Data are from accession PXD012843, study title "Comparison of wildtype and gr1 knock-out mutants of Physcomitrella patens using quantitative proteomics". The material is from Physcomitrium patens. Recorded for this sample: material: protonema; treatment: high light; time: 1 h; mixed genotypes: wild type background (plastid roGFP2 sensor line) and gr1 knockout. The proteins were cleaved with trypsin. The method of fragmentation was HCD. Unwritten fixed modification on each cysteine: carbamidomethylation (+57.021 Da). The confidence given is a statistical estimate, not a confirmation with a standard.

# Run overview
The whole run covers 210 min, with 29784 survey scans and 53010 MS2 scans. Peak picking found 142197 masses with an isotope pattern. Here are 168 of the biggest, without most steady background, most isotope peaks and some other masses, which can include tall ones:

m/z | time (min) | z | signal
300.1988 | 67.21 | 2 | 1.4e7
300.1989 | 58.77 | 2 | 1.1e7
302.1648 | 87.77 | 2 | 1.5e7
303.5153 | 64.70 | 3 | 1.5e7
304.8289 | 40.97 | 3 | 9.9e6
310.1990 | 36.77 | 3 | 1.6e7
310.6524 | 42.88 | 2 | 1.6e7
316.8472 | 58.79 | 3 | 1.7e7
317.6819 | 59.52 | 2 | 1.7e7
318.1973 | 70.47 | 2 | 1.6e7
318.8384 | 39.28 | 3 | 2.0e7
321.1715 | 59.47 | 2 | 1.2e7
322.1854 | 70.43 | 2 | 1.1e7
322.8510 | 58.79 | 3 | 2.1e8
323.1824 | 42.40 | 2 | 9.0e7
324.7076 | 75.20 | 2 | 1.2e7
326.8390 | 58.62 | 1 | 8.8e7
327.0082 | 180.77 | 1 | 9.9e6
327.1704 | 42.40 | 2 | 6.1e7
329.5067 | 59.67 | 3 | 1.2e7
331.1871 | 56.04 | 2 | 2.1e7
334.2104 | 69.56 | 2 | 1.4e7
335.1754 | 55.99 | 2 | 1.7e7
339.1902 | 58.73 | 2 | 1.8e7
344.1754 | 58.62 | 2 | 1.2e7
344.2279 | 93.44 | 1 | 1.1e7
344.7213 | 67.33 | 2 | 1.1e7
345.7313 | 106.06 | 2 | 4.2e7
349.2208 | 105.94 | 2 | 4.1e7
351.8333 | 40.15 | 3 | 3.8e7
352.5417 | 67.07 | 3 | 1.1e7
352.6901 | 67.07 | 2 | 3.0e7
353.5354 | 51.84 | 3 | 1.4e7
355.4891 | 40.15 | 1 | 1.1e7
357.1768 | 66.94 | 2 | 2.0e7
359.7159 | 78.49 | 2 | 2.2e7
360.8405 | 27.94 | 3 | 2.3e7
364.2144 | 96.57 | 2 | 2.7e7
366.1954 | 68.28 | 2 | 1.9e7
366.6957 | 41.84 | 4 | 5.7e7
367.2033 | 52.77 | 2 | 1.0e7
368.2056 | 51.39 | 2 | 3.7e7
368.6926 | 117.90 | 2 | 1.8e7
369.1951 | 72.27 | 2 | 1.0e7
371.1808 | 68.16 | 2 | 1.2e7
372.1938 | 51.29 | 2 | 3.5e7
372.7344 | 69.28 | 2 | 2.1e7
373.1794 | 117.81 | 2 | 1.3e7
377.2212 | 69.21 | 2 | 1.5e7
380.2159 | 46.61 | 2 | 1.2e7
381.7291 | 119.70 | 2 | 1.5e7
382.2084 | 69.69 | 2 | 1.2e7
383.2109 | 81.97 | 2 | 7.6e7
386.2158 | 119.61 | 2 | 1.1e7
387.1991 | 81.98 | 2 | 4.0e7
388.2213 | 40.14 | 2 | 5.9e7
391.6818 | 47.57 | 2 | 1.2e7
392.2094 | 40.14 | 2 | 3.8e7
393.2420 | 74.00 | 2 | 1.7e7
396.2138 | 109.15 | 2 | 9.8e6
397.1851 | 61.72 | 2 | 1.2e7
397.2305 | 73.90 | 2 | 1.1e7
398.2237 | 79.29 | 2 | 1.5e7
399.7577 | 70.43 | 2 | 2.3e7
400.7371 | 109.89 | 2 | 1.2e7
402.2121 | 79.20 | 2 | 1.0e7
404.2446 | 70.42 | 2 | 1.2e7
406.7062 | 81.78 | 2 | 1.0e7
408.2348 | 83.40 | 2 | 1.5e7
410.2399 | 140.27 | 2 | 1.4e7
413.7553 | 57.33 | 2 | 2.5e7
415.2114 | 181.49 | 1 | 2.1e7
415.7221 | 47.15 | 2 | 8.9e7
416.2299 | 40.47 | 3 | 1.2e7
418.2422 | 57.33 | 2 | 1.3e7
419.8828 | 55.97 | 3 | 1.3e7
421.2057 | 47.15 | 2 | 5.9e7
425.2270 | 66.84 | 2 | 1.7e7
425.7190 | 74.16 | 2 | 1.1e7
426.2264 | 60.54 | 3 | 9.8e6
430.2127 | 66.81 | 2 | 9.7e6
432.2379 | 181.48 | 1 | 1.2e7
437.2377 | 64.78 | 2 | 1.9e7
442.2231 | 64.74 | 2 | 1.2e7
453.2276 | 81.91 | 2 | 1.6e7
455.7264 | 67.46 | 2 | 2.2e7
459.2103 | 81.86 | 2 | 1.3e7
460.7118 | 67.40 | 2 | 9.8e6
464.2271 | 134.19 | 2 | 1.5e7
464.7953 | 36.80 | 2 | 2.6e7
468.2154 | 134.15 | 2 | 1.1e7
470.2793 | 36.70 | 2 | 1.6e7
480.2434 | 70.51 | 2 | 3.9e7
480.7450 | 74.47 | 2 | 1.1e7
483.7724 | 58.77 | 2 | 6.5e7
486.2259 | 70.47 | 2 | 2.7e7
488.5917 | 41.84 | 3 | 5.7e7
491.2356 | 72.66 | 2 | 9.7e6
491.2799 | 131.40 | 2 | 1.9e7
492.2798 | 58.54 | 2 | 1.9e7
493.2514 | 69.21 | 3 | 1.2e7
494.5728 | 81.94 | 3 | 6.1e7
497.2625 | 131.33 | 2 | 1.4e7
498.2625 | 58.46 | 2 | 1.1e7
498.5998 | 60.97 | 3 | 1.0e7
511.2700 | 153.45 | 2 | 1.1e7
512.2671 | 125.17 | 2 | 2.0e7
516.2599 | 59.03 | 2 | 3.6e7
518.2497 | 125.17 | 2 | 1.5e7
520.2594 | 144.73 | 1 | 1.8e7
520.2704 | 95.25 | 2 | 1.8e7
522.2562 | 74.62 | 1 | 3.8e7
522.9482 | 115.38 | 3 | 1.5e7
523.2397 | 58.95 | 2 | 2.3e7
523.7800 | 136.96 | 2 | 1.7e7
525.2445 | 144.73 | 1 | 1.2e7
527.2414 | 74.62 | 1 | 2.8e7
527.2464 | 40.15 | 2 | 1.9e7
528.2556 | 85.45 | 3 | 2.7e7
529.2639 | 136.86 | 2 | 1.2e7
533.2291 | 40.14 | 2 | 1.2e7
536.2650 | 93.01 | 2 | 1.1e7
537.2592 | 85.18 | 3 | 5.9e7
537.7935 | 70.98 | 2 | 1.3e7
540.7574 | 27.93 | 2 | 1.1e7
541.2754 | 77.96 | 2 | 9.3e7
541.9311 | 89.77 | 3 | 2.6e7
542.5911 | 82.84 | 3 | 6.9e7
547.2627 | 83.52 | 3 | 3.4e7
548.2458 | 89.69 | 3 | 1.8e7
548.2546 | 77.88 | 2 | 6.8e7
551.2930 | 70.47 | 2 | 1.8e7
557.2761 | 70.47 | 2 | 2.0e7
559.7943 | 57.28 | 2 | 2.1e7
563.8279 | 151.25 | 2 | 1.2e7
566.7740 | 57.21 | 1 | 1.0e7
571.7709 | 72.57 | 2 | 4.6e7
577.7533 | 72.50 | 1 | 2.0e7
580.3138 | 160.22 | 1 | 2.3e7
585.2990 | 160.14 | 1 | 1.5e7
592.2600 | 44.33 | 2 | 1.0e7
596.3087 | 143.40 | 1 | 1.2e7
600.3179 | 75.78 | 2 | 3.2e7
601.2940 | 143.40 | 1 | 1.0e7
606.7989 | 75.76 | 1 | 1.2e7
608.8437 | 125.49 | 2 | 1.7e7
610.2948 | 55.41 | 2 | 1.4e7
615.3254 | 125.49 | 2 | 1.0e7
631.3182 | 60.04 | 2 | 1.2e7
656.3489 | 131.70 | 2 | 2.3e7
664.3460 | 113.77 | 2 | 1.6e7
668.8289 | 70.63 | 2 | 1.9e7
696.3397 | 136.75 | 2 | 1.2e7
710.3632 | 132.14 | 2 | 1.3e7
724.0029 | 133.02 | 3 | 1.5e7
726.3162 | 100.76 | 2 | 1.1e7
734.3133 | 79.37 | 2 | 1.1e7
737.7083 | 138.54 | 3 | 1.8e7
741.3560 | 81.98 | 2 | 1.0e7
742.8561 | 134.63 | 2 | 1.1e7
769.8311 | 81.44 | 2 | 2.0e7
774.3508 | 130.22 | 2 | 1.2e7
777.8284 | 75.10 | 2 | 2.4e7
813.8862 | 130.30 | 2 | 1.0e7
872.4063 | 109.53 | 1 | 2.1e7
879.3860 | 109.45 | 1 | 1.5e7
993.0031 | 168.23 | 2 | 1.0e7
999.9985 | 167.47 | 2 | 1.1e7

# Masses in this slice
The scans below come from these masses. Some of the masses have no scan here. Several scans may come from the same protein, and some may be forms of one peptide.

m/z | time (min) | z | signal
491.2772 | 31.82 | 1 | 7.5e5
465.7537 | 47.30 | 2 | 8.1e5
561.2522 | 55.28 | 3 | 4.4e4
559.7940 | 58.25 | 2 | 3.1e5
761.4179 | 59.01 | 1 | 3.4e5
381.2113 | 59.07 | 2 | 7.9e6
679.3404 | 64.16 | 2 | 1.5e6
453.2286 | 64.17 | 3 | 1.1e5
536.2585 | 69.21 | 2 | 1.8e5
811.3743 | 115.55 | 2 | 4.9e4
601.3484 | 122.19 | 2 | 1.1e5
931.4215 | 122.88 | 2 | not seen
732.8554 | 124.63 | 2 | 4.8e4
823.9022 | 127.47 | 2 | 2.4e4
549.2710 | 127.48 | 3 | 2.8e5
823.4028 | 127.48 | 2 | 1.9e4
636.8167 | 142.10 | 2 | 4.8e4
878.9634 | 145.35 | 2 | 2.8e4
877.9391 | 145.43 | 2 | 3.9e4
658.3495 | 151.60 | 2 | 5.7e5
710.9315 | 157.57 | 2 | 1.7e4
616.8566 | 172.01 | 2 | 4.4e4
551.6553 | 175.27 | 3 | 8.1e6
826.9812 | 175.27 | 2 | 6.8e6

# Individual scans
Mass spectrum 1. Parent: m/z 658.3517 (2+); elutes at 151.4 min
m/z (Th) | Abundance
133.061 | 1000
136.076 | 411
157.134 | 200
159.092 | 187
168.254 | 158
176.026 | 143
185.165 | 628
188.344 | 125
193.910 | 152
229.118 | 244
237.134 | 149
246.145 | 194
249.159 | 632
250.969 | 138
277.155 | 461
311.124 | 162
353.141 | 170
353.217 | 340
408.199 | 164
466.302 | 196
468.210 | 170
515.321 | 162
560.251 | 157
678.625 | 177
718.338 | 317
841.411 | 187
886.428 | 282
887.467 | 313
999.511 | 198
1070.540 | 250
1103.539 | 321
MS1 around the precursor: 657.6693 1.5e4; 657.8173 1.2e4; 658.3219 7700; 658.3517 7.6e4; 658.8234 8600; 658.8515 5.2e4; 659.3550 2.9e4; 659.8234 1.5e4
Fragment annotation:
133.061: y1
246.145: y2
277.155: b2
718.338: b7
886.428: b9
999.511: b10
1070.540: b11
229.118: y2-NH3
249.159: a2
353.217: internal APAL
466.302: internal PALAI
468.210: internal PDSAP
136.076: Imm-Y
Putative peptide: LYAPDSAPALAIN
Conf.: about even
Next best: LYAPDSAPALALN [about even]
From: Photosystem I reaction center subunit III (LOC112274119, A0A2K1IR80)

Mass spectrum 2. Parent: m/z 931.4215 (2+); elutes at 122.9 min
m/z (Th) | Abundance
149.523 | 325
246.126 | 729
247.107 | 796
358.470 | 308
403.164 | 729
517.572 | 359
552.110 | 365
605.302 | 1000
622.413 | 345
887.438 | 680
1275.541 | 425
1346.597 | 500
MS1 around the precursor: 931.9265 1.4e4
Fragment annotation:
605.302: y5
887.438: y8
1275.541: y11
1346.597: y12
403.164: b3
246.126: a2
Putative peptide: CIEIACNNPANPGEFR
Conf.: highly likely
From: NAD-dependent epimerase/dehydratase domain-containing protein (LOC112287615, A0A2K1JYE5)

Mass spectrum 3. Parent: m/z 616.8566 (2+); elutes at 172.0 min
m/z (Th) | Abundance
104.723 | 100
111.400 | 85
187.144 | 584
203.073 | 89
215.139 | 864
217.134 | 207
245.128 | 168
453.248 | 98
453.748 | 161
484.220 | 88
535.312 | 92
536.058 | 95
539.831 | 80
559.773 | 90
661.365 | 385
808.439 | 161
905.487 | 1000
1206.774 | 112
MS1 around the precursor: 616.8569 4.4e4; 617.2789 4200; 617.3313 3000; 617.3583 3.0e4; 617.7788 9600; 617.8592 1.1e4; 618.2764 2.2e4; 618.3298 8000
Fragment annotation:
661.365: y5
808.439: y6
905.487: y7
453.248: y7++
215.139: b2
187.144: a2
217.134: internal PF-CO
245.128: internal PF
Putative peptide: TLIPFFEPIR
Conf.: highly likely
From: Uncharacterized protein (LOC112291799, A0A2K1JIX3)

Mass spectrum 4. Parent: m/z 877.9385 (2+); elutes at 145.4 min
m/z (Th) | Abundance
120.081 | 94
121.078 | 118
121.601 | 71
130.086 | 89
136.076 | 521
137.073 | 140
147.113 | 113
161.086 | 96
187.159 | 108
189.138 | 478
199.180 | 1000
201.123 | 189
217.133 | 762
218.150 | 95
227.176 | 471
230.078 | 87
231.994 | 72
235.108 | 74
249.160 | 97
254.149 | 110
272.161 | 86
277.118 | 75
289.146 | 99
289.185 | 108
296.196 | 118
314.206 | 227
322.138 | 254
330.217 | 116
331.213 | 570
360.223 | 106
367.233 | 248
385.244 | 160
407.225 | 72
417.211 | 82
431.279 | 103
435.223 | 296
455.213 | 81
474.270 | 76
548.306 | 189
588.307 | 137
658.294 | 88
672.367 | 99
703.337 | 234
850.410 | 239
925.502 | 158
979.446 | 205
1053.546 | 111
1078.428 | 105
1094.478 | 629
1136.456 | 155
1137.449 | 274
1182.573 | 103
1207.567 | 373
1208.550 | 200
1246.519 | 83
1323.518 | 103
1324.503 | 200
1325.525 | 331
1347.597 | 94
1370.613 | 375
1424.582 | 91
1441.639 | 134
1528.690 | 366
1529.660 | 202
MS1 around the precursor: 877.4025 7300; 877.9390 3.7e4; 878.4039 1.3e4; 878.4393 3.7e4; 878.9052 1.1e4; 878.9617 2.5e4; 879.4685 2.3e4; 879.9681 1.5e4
Fragment annotation:
147.113: y1
218.150: y2
289.185: y3
360.223: y4
474.270: y5
588.307: y6
703.337: y7
850.410: y8
979.446: y9
1094.478: y10
1207.567: y11
1370.613: y12
1441.639: y13
1528.690: y14
227.176: b2
314.206: b3
385.244: b4
548.306: b5
130.086: y1-NH3
201.123: y2-NH3
272.161: y3-NH3
296.196: b3-H2O
367.233: b4-H2O
199.180: a2
230.078: internal DN
235.108: internal AY
277.118: internal EF
322.138: internal SAY
435.223: internal ISAY
120.081: Imm-F
136.076: Imm-Y
Putative peptide: IISAYLDEFDNNAAAK
Conf.: almost certain
From: Peptidase M16C associated domain-containing protein (LOC112282483, A0A2K1KI97)

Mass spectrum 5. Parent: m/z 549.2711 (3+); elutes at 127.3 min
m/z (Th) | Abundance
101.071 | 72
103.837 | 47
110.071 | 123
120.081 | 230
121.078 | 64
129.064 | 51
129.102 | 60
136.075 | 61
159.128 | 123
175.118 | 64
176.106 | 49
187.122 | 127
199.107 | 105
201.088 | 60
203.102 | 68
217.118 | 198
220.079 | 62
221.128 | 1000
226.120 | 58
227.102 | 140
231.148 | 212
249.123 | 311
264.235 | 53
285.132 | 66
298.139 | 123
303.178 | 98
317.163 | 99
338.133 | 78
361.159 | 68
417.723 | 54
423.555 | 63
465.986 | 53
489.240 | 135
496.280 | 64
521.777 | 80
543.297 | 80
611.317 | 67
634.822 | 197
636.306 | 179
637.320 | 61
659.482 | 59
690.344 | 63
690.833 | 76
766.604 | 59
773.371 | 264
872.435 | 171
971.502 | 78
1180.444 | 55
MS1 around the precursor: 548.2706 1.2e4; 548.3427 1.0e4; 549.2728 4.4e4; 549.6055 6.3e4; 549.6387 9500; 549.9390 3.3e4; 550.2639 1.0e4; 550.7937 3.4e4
Fragment annotation:
175.118: y1
303.178: y2
489.240: y4
636.306: y5
773.371: y6
872.435: y7
971.502: y8
521.777: y9++
634.822: y11++
249.123: b2
690.344: y12-H2O++
690.833: y12-NH3++
221.128: a2
199.107: internal EP-CO
201.088: internal EA
227.102: internal EP
285.132: internal HF
298.139: internal PEA
101.071: Imm-Q
110.071: Imm-H
120.081: Imm-F
Putative peptide: TFEPEAVVHFGEQR
Conf.: almost certain
From: NAD-dependent epimerase/dehydratase domain-containing protein (LOC112287615, A0A2K1JYE5)

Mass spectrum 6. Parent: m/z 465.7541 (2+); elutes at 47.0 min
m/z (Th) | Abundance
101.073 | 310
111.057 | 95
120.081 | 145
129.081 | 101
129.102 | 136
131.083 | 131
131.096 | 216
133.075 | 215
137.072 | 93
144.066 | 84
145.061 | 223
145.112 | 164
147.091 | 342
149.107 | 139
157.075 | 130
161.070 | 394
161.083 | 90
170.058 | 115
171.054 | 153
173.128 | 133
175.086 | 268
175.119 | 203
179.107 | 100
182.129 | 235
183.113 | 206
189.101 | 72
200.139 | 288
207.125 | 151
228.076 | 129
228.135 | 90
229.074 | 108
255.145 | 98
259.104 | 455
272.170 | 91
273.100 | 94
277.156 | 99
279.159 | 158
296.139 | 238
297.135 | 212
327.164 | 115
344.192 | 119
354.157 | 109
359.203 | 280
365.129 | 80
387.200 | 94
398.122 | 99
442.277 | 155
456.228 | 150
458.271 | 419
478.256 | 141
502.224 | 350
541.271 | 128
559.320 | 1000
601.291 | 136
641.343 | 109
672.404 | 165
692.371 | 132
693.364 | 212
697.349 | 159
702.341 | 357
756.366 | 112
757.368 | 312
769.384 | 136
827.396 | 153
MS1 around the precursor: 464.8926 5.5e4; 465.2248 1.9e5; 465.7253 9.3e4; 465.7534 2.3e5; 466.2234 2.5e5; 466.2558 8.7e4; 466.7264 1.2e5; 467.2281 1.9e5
Fragment annotation:
175.119: y1
272.170: y2
359.203: y3
458.271: y4
559.320: y5
672.404: y6
145.061: b2
259.104: b3
255.145: y2-NH3
Putative peptide: SGNITVSPR
Conf.: almost certain
From: Photosystem I reaction center subunit III (LOC112274119, A0A2K1IR80)

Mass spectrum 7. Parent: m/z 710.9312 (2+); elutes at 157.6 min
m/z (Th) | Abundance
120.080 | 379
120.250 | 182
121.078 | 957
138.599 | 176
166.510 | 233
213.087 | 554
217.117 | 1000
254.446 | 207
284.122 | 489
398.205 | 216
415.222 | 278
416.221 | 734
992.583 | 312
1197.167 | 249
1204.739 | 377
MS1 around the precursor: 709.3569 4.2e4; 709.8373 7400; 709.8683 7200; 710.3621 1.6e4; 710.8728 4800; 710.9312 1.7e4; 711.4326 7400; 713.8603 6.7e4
Fragment annotation:
217.117: y2
992.583: b9
1204.739: b11
Putative peptide: RLPLVNEGLVIPT
Conf.: about even
From: Peptidase M16C associated domain-containing protein (LOC112282483, A0A2K1KI97), if the peptide is right

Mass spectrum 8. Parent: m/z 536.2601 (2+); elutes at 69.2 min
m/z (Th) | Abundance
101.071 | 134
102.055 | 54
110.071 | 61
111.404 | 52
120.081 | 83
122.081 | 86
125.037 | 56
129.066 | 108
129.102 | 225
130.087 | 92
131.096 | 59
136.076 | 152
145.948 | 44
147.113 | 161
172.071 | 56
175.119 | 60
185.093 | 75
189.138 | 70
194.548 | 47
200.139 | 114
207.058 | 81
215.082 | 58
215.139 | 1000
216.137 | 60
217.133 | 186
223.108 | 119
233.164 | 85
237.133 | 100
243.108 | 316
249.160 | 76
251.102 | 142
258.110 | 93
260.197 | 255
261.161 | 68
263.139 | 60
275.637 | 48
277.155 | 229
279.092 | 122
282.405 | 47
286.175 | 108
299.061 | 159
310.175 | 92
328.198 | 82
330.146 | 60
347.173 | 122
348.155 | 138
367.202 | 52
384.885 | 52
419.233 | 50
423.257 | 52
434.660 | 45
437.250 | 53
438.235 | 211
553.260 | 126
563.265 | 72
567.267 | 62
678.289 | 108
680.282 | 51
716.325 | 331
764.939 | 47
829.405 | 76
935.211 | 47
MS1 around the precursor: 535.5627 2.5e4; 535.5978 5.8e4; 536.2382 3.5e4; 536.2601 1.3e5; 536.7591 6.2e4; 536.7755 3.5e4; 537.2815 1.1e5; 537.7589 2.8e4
Fragment annotation:
147.113: y1
310.175: y2
367.202: y3
438.235: y4
553.260: y5
716.325: y6
829.405: y7
129.066: b2
243.108: b3
129.102: y1-H2O
130.087: y1-NH3
101.071: a2
136.076: Imm-Y
Putative peptide: AGNIYDAGYK
Conf.: almost certain
From: Peptidase M16C associated domain-containing protein (LOC112282483, A0A2K1KI97)

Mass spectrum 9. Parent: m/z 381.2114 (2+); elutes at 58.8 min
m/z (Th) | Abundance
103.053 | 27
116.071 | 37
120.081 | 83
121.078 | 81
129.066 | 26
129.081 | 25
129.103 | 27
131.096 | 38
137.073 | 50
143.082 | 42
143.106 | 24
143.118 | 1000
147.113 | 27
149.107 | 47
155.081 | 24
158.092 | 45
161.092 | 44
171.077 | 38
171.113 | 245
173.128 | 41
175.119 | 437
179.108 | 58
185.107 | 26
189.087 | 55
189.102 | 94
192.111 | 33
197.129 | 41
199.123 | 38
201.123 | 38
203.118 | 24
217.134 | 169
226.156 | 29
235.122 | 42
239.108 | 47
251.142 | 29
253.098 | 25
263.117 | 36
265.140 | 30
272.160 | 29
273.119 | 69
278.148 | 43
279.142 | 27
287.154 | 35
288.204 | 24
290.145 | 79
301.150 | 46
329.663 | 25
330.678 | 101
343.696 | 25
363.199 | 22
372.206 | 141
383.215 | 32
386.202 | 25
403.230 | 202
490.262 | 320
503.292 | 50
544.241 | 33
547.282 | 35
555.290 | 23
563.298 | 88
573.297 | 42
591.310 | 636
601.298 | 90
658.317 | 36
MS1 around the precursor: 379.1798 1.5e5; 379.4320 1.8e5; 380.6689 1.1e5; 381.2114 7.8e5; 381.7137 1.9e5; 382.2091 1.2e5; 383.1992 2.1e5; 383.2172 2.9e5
Fragment annotation:
175.119: y1
290.145: y2
403.230: y3
490.262: y4
591.310: y5
171.113: b2
272.160: b3
158.092: y1-NH3
273.119: y2-NH3
386.202: y3-NH3
573.297: y5-H2O
287.154: y5-H2O++
143.118: a2
372.206: p-H2O++
161.092: internal TS-CO
171.077: internal TS-H2O
173.128: internal SI-CO
189.087: internal TS
201.123: internal SI
Putative peptide: LGTSIDR
Conf.: highly likely
From: adenylate kinase (LOC112290148, A0A2K1L6U0)

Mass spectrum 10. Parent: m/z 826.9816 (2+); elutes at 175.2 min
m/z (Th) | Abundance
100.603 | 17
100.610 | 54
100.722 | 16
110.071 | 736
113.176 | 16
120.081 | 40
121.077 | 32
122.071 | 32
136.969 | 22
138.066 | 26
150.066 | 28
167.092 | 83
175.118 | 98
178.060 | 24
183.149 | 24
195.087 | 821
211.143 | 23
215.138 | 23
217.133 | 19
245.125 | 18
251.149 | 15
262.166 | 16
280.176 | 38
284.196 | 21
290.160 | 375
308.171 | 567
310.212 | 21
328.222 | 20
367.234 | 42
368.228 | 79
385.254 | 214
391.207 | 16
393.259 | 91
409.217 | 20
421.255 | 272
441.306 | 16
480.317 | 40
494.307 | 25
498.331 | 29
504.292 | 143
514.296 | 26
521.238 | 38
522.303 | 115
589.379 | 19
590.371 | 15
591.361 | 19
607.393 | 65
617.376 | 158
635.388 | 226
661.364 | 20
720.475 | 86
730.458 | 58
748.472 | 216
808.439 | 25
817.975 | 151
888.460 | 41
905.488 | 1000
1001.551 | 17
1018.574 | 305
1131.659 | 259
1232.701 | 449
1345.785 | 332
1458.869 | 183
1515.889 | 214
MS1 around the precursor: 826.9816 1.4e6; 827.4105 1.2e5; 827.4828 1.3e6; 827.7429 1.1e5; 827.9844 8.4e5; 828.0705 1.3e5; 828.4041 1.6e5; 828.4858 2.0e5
Relative to scan 3, the neutral mass is about 420.25 Da heavier. Recurring here: scan 3's y5, y6 and y7. Moved by the same mass: that scan's b2 to 635.388 (b6 here).
Fragment annotation:
175.118: y1
385.254: y3
514.296: y4
661.364: y5
808.439: y6
905.488: y7
1018.574: y8
1131.659: y9
1232.701: y10
1345.785: y11
1458.869: y12
1515.889: y13
195.087: b2
308.171: b3
421.255: b4
522.303: b5
635.388: b6
748.472: b7
368.228: y3-NH3
888.460: y7-NH3
1001.551: y8-NH3
290.160: b3-H2O
504.292: b5-H2O
617.376: b6-H2O
730.458: b7-H2O
167.092: a2
280.176: a3
393.259: a4
494.307: a5
607.393: a6
720.475: a7
817.975: p-H2O++
183.149: internal IP-CO
211.143: internal IP
215.138: internal LT
284.196: internal GLL
310.212: internal LLT-H2O
328.222: internal LLT
441.306: internal LLTL
521.238: internal PFFE
110.071: Imm-H
120.081: Imm-F
Putative peptide: HGLLTLIPFFEPIR
Conf.: almost certain
From: Uncharacterized protein (LOC112291799, A0A2K1JIX3)

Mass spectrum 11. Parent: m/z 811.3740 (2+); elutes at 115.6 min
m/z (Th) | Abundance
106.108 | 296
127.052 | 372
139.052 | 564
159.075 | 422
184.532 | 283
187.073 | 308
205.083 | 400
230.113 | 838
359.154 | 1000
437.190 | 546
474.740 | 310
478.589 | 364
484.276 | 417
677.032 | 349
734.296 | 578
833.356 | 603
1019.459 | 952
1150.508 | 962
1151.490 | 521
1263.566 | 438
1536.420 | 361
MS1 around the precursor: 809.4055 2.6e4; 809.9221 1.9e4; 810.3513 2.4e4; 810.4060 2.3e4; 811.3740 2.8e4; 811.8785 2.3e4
Fragment annotation:
734.296: y6
833.356: y7
1019.459: y9
1150.508: y10
1263.566: y11
159.075: b2
230.113: b3
359.154: b4
Putative peptide: TGAEIMSVVNDDENK
Conf.: almost certain
From: Peptidase M16C associated domain-containing protein (LOC112282483, A0A2K1KI97)

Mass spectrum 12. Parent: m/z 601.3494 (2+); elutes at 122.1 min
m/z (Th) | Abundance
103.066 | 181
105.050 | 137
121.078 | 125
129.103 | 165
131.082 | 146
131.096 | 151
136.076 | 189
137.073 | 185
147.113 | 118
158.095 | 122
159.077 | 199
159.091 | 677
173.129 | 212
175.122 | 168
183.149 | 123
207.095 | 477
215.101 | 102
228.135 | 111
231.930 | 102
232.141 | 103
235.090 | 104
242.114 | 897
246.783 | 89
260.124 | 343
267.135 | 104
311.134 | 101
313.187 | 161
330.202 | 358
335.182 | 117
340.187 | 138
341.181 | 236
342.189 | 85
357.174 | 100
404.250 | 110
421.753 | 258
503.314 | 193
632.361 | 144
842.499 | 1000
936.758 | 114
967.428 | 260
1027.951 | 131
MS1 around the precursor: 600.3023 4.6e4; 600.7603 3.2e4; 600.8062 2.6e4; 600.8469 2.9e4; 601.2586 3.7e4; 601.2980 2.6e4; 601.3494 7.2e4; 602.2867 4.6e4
Fragment annotation:
147.113: y1
404.250: y4
503.314: y5
632.361: y6
842.499: y8
421.753: y8++
159.077: b2
260.124: b3
129.103: y1-H2O
330.202: y3-NH3
242.114: b3-H2O
341.181: b4-H2O
131.082: a2
340.187: internal PIE
Putative peptide: SATVPIEVGSLK at M+1
Conf.: almost certain
From: Peptidase M16C associated domain-containing protein (LOC112282483, A0A2K1KI97)

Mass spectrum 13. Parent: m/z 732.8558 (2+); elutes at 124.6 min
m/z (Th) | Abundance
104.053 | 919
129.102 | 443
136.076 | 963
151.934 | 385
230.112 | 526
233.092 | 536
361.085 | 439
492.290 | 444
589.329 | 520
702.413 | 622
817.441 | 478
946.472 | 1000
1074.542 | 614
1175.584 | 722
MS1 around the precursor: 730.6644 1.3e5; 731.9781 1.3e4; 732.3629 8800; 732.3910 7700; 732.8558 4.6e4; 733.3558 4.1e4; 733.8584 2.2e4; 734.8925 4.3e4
Fragment annotation:
589.329: y5
702.413: y6
817.441: y7
946.472: y8
1074.542: y9
1175.584: y10
230.112: internal TQ
104.053: Imm-M
Putative peptide: ASMTQEDLAELTR
Conf.: almost certain
From: Peptidase M16C associated domain-containing protein (LOC112282483, A0A2K1KI97)

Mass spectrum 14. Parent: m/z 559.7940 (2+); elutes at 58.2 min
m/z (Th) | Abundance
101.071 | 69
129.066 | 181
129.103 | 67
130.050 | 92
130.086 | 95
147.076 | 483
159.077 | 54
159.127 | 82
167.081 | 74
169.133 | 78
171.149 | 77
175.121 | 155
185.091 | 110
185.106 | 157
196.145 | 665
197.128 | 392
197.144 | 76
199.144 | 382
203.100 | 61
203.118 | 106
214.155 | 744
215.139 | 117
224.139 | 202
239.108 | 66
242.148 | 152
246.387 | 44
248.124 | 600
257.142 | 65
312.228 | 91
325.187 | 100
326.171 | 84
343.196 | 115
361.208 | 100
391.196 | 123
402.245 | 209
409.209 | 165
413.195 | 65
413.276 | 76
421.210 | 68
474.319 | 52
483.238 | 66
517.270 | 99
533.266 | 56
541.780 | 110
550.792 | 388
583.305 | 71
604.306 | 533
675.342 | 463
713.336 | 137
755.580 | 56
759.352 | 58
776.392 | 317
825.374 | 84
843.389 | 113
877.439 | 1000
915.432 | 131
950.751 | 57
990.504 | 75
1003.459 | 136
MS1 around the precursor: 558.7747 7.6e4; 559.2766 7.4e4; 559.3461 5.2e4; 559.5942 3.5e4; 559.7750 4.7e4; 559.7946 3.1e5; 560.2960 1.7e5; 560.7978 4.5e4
Fragment annotation:
175.121: y1
402.245: y3
517.270: y4
604.306: y5
675.342: y6
776.392: y7
877.439: y8
990.504: y9
242.148: b2
343.196: b3
759.352: y7-NH3
224.139: b2-H2O
325.187: b3-H2O
326.171: b3-NH3
101.071: a1
214.155: a2
550.792: p-H2O++
159.077: internal AS
197.128: internal IT-H2O
215.139: internal IT
Putative peptide: QITTASDNLR
Conf.: almost certain
From: Uncharacterized protein (LOC112291799, A0A2K1JIX3)

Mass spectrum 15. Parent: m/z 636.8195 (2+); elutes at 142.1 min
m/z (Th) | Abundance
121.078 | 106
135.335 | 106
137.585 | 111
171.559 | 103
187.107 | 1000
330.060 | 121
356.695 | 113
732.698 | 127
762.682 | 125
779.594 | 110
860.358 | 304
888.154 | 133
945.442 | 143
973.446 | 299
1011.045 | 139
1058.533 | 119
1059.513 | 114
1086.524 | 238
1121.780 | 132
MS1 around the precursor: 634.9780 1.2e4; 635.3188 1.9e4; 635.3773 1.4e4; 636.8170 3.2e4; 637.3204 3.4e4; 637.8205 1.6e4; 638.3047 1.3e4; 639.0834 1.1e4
Fragment annotation:
187.107: y2
860.358: b7
973.446: b8
1086.524: b9
945.442: a8
1058.533: a9
Putative peptide: DRVDMDQILPA
Conf.: more likely than not
From: NAD-dependent epimerase/dehydratase domain-containing protein (LOC112287615, A0A2K1JYE5), if the peptide is right

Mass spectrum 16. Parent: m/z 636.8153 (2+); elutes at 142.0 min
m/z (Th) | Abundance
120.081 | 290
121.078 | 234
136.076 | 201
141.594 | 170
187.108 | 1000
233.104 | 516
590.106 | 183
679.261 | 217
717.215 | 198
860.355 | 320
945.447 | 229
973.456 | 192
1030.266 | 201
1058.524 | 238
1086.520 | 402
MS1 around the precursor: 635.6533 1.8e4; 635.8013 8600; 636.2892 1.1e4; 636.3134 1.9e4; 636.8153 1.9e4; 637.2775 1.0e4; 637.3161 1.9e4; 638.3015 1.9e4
Fragment annotation:
187.108: y2
860.355: b7
973.456: b8
1086.520: b9
945.447: a8
1058.524: a9
Putative peptide: DRVDMDQILPA
Conf.: more likely than not
From: NAD-dependent epimerase/dehydratase domain-containing protein (LOC112287615, A0A2K1JYE5), if the peptide is right

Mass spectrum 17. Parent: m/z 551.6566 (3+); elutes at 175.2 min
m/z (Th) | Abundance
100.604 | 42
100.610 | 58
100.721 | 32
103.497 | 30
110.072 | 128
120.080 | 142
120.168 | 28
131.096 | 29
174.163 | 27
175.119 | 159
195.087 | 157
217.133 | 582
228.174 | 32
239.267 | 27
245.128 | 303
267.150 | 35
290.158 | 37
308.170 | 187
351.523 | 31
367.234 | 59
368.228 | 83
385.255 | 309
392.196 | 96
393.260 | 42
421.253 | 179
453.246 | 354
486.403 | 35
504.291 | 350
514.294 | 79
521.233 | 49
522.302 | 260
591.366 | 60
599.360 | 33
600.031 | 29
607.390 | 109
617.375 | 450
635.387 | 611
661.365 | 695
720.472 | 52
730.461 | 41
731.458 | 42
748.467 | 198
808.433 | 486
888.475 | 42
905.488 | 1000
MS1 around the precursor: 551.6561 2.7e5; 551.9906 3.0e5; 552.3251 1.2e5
The same neutral mass as scan 10, at another charge and at about the same time. Shared peaks include scan 10's b6, b7, y1, y3, y4, y5, y6 and y7.
Fragment annotation:
175.119: y1
385.255: y3
514.294: y4
661.365: y5
808.433: y6
905.488: y7
453.246: y7++
195.087: b2
308.170: b3
421.253: b4
522.302: b5
635.387: b6
748.467: b7
368.228: y3-NH3
290.158: b3-H2O
504.291: b5-H2O
617.375: b6-H2O
730.461: b7-H2O
393.260: a4
607.390: a6
720.472: a7
217.133: internal PF-CO
245.128: internal PF
392.196: internal PFF
110.072: Imm-H
120.080: Imm-F
Putative peptide: HGLLTLIPFFEPIR
Conf.: almost certain
From: Uncharacterized protein (LOC112291799, A0A2K1JIX3)

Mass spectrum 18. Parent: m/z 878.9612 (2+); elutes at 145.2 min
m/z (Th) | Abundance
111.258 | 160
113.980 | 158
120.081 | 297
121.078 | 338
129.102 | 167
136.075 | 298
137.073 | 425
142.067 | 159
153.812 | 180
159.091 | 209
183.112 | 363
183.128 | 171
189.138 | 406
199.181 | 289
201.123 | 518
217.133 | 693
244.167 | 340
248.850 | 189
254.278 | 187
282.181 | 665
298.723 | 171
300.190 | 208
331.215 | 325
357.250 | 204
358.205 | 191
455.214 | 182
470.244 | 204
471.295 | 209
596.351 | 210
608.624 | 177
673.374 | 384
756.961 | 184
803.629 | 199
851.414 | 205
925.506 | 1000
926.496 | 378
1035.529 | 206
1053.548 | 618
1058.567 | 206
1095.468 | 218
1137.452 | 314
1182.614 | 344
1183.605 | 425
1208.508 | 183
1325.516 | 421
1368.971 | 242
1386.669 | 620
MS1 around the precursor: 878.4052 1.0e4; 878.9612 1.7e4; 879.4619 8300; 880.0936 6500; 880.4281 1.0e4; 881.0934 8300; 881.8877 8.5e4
Fragment annotation:
244.167: y2
358.205: y3
471.295: y4
925.506: y8
1053.548: y10
1182.614: y11
1386.669: y13
201.123: b2
300.190: b3
129.102: y1-H2O
1035.529: y10-H2O
183.112: b2-H2O
282.181: b3-H2O
455.214: internal PEEV
120.081: Imm-F
Putative peptide: VTVAGFEGAPEEVLNPK
Conf.: almost certain
From: tRNA-binding domain-containing protein (LOC112292310, A9SCW0)

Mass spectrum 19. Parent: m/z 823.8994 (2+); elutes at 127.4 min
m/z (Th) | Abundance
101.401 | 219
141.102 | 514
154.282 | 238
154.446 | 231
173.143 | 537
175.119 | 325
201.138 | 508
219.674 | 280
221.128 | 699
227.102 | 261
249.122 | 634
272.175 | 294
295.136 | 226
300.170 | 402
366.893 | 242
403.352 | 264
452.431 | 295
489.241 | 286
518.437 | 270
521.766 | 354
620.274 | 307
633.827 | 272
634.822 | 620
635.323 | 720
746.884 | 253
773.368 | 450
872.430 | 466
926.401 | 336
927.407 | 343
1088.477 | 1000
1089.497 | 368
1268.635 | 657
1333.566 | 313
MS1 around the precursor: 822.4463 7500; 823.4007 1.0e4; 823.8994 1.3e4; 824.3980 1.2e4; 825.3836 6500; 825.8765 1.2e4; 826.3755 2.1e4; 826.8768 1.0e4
Fragment annotation:
175.119: y1
489.241: y4
773.368: y6
872.430: y7
1268.635: y11
634.822: y11++
249.122: b2
221.128: a2
635.323: y11++ 13C
Putative peptide: TFEPEAVVHFGEQR at M+1
Conf.: highly likely
From: NAD-dependent epimerase/dehydratase domain-containing protein (LOC112287615, A0A2K1JYE5)

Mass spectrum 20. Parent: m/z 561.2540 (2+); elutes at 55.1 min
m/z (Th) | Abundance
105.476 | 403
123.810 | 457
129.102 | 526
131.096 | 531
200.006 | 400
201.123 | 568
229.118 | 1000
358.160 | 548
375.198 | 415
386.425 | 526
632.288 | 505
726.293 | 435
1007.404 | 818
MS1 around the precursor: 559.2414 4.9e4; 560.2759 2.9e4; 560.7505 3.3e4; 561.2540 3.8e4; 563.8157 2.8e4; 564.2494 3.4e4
Fragment annotation:
375.198: y3
1007.404: y8
229.118: b2
358.160: b3
201.123: a2
Putative peptide: IDEMQEAER at M+1
Conf.: almost certain
From: Peptidase M16C associated domain-containing protein (LOC112282483, A0A2K1KI97)

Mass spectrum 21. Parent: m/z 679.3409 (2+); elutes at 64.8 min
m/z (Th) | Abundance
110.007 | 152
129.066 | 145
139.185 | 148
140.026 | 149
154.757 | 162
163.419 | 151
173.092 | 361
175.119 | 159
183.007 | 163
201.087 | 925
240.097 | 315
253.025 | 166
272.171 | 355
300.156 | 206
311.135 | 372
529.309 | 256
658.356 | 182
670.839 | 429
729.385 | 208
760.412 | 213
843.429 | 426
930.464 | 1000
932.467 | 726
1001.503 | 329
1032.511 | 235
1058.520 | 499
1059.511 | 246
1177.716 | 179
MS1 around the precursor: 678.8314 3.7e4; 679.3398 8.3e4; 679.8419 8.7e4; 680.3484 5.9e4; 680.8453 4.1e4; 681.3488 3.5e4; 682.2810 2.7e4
Fragment annotation:
175.119: y1
272.171: y2
529.309: y5
658.356: y6
729.385: y7
843.429: y9
930.464: y10
1001.503: y11
1058.520: y12
201.087: b2
300.156: b3
173.092: a2
129.066: internal GA
Putative peptide: AEVGASGGAEVSAPR
Conf.: almost certain
From: Uncharacterized protein (LOC112282724, A0A2K1KIV2)

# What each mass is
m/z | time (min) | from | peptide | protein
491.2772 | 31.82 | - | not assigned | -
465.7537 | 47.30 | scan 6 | SGNITVSPR | Photosystem I reaction center subunit III (A0A2K1IR80)
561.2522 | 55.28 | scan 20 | IDEMQEAER at M+1 | Peptidase M16C associated domain-containing protein (A0A2K1KI97)
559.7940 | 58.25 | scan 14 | QITTASDNLR | Uncharacterized protein (A0A2K1JIX3)
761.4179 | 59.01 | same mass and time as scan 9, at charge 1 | LGTSIDR | adenylate kinase (A0A2K1L6U0)
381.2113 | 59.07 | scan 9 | LGTSIDR | adenylate kinase (A0A2K1L6U0)
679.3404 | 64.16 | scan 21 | AEVGASGGAEVSAPR | Uncharacterized protein (A0A2K1KIV2)
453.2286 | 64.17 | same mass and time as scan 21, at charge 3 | AEVGASGGAEVSAPR | Uncharacterized protein (A0A2K1KIV2)
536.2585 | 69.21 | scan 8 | AGNIYDAGYK | Peptidase M16C associated domain-containing protein (A0A2K1KI97)
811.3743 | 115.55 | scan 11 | TGAEIMSVVNDDENK | Peptidase M16C associated domain-containing protein (A0A2K1KI97)
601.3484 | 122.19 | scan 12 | SATVPIEVGSLK at M+1 | Peptidase M16C associated domain-containing protein (A0A2K1KI97)
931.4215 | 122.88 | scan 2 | CIEIACNNPANPGEFR | NAD-dependent epimerase/dehydratase domain-containing protein (A0A2K1JYE5)
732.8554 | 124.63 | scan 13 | ASMTQEDLAELTR | Peptidase M16C associated domain-containing protein (A0A2K1KI97)
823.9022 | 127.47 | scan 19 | TFEPEAVVHFGEQR at M+1 | NAD-dependent epimerase/dehydratase domain-containing protein (A0A2K1JYE5)
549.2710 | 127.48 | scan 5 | TFEPEAVVHFGEQR | NAD-dependent epimerase/dehydratase domain-containing protein (A0A2K1JYE5)
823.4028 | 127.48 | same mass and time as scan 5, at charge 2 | TFEPEAVVHFGEQR | NAD-dependent epimerase/dehydratase domain-containing protein (A0A2K1JYE5)
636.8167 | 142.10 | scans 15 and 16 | DRVDMDQILPA (uncertain) | NAD-dependent epimerase/dehydratase domain-containing protein (A0A2K1JYE5), if the peptide is right
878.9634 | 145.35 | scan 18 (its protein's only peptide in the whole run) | VTVAGFEGAPEEVLNPK | tRNA-binding domain-containing protein (A9SCW0) (rests on one peptide)
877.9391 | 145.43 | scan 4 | IISAYLDEFDNNAAAK | Peptidase M16C associated domain-containing protein (A0A2K1KI97)
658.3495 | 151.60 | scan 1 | LYAPDSAPALAIN (I or L uncertain) | Photosystem I reaction center subunit III (A0A2K1IR80)
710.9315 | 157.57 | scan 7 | RLPLVNEGLVIPT (uncertain) | Peptidase M16C associated domain-containing protein (A0A2K1KI97), if the peptide is right
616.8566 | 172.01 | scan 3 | TLIPFFEPIR | Uncharacterized protein (A0A2K1JIX3)
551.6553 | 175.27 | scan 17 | HGLLTLIPFFEPIR | Uncharacterized protein (A0A2K1JIX3)
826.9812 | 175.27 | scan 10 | HGLLTLIPFFEPIR | Uncharacterized protein (A0A2K1JIX3)

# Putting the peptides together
- Scans 1 and 6: 2 peptides of Photosystem I reaction center subunit III (LOC112274119, A0A2K1IR80). These scans cover residues 116-128 and 238-246 of its 246 residues.
- Scans 2, 5 and 19: 2 peptides of NAD-dependent epimerase/dehydratase domain-containing protein (LOC112287615, A0A2K1JYE5). These scans cover residues 184-197 and 370-385 of its 492 residues. Scans 15 and 16 may belong here too.
- Scans 3, 10, 14 and 17: 3 peptides of Uncharacterized protein (LOC112291799, A0A2K1JIX3). These scans cover residues 37-46 and 124-137 of its 543 residues.
- Scans 4, 8, 11, 12, 13 and 20: 6 peptides of Peptidase M16C associated domain-containing protein (LOC112282483, A0A2K1KI97). These scans cover residues 132-146, 338-353, 577-585, 591-603, 636-647 and 903-912 of its 1081 residues. Scan 7 may belong here too.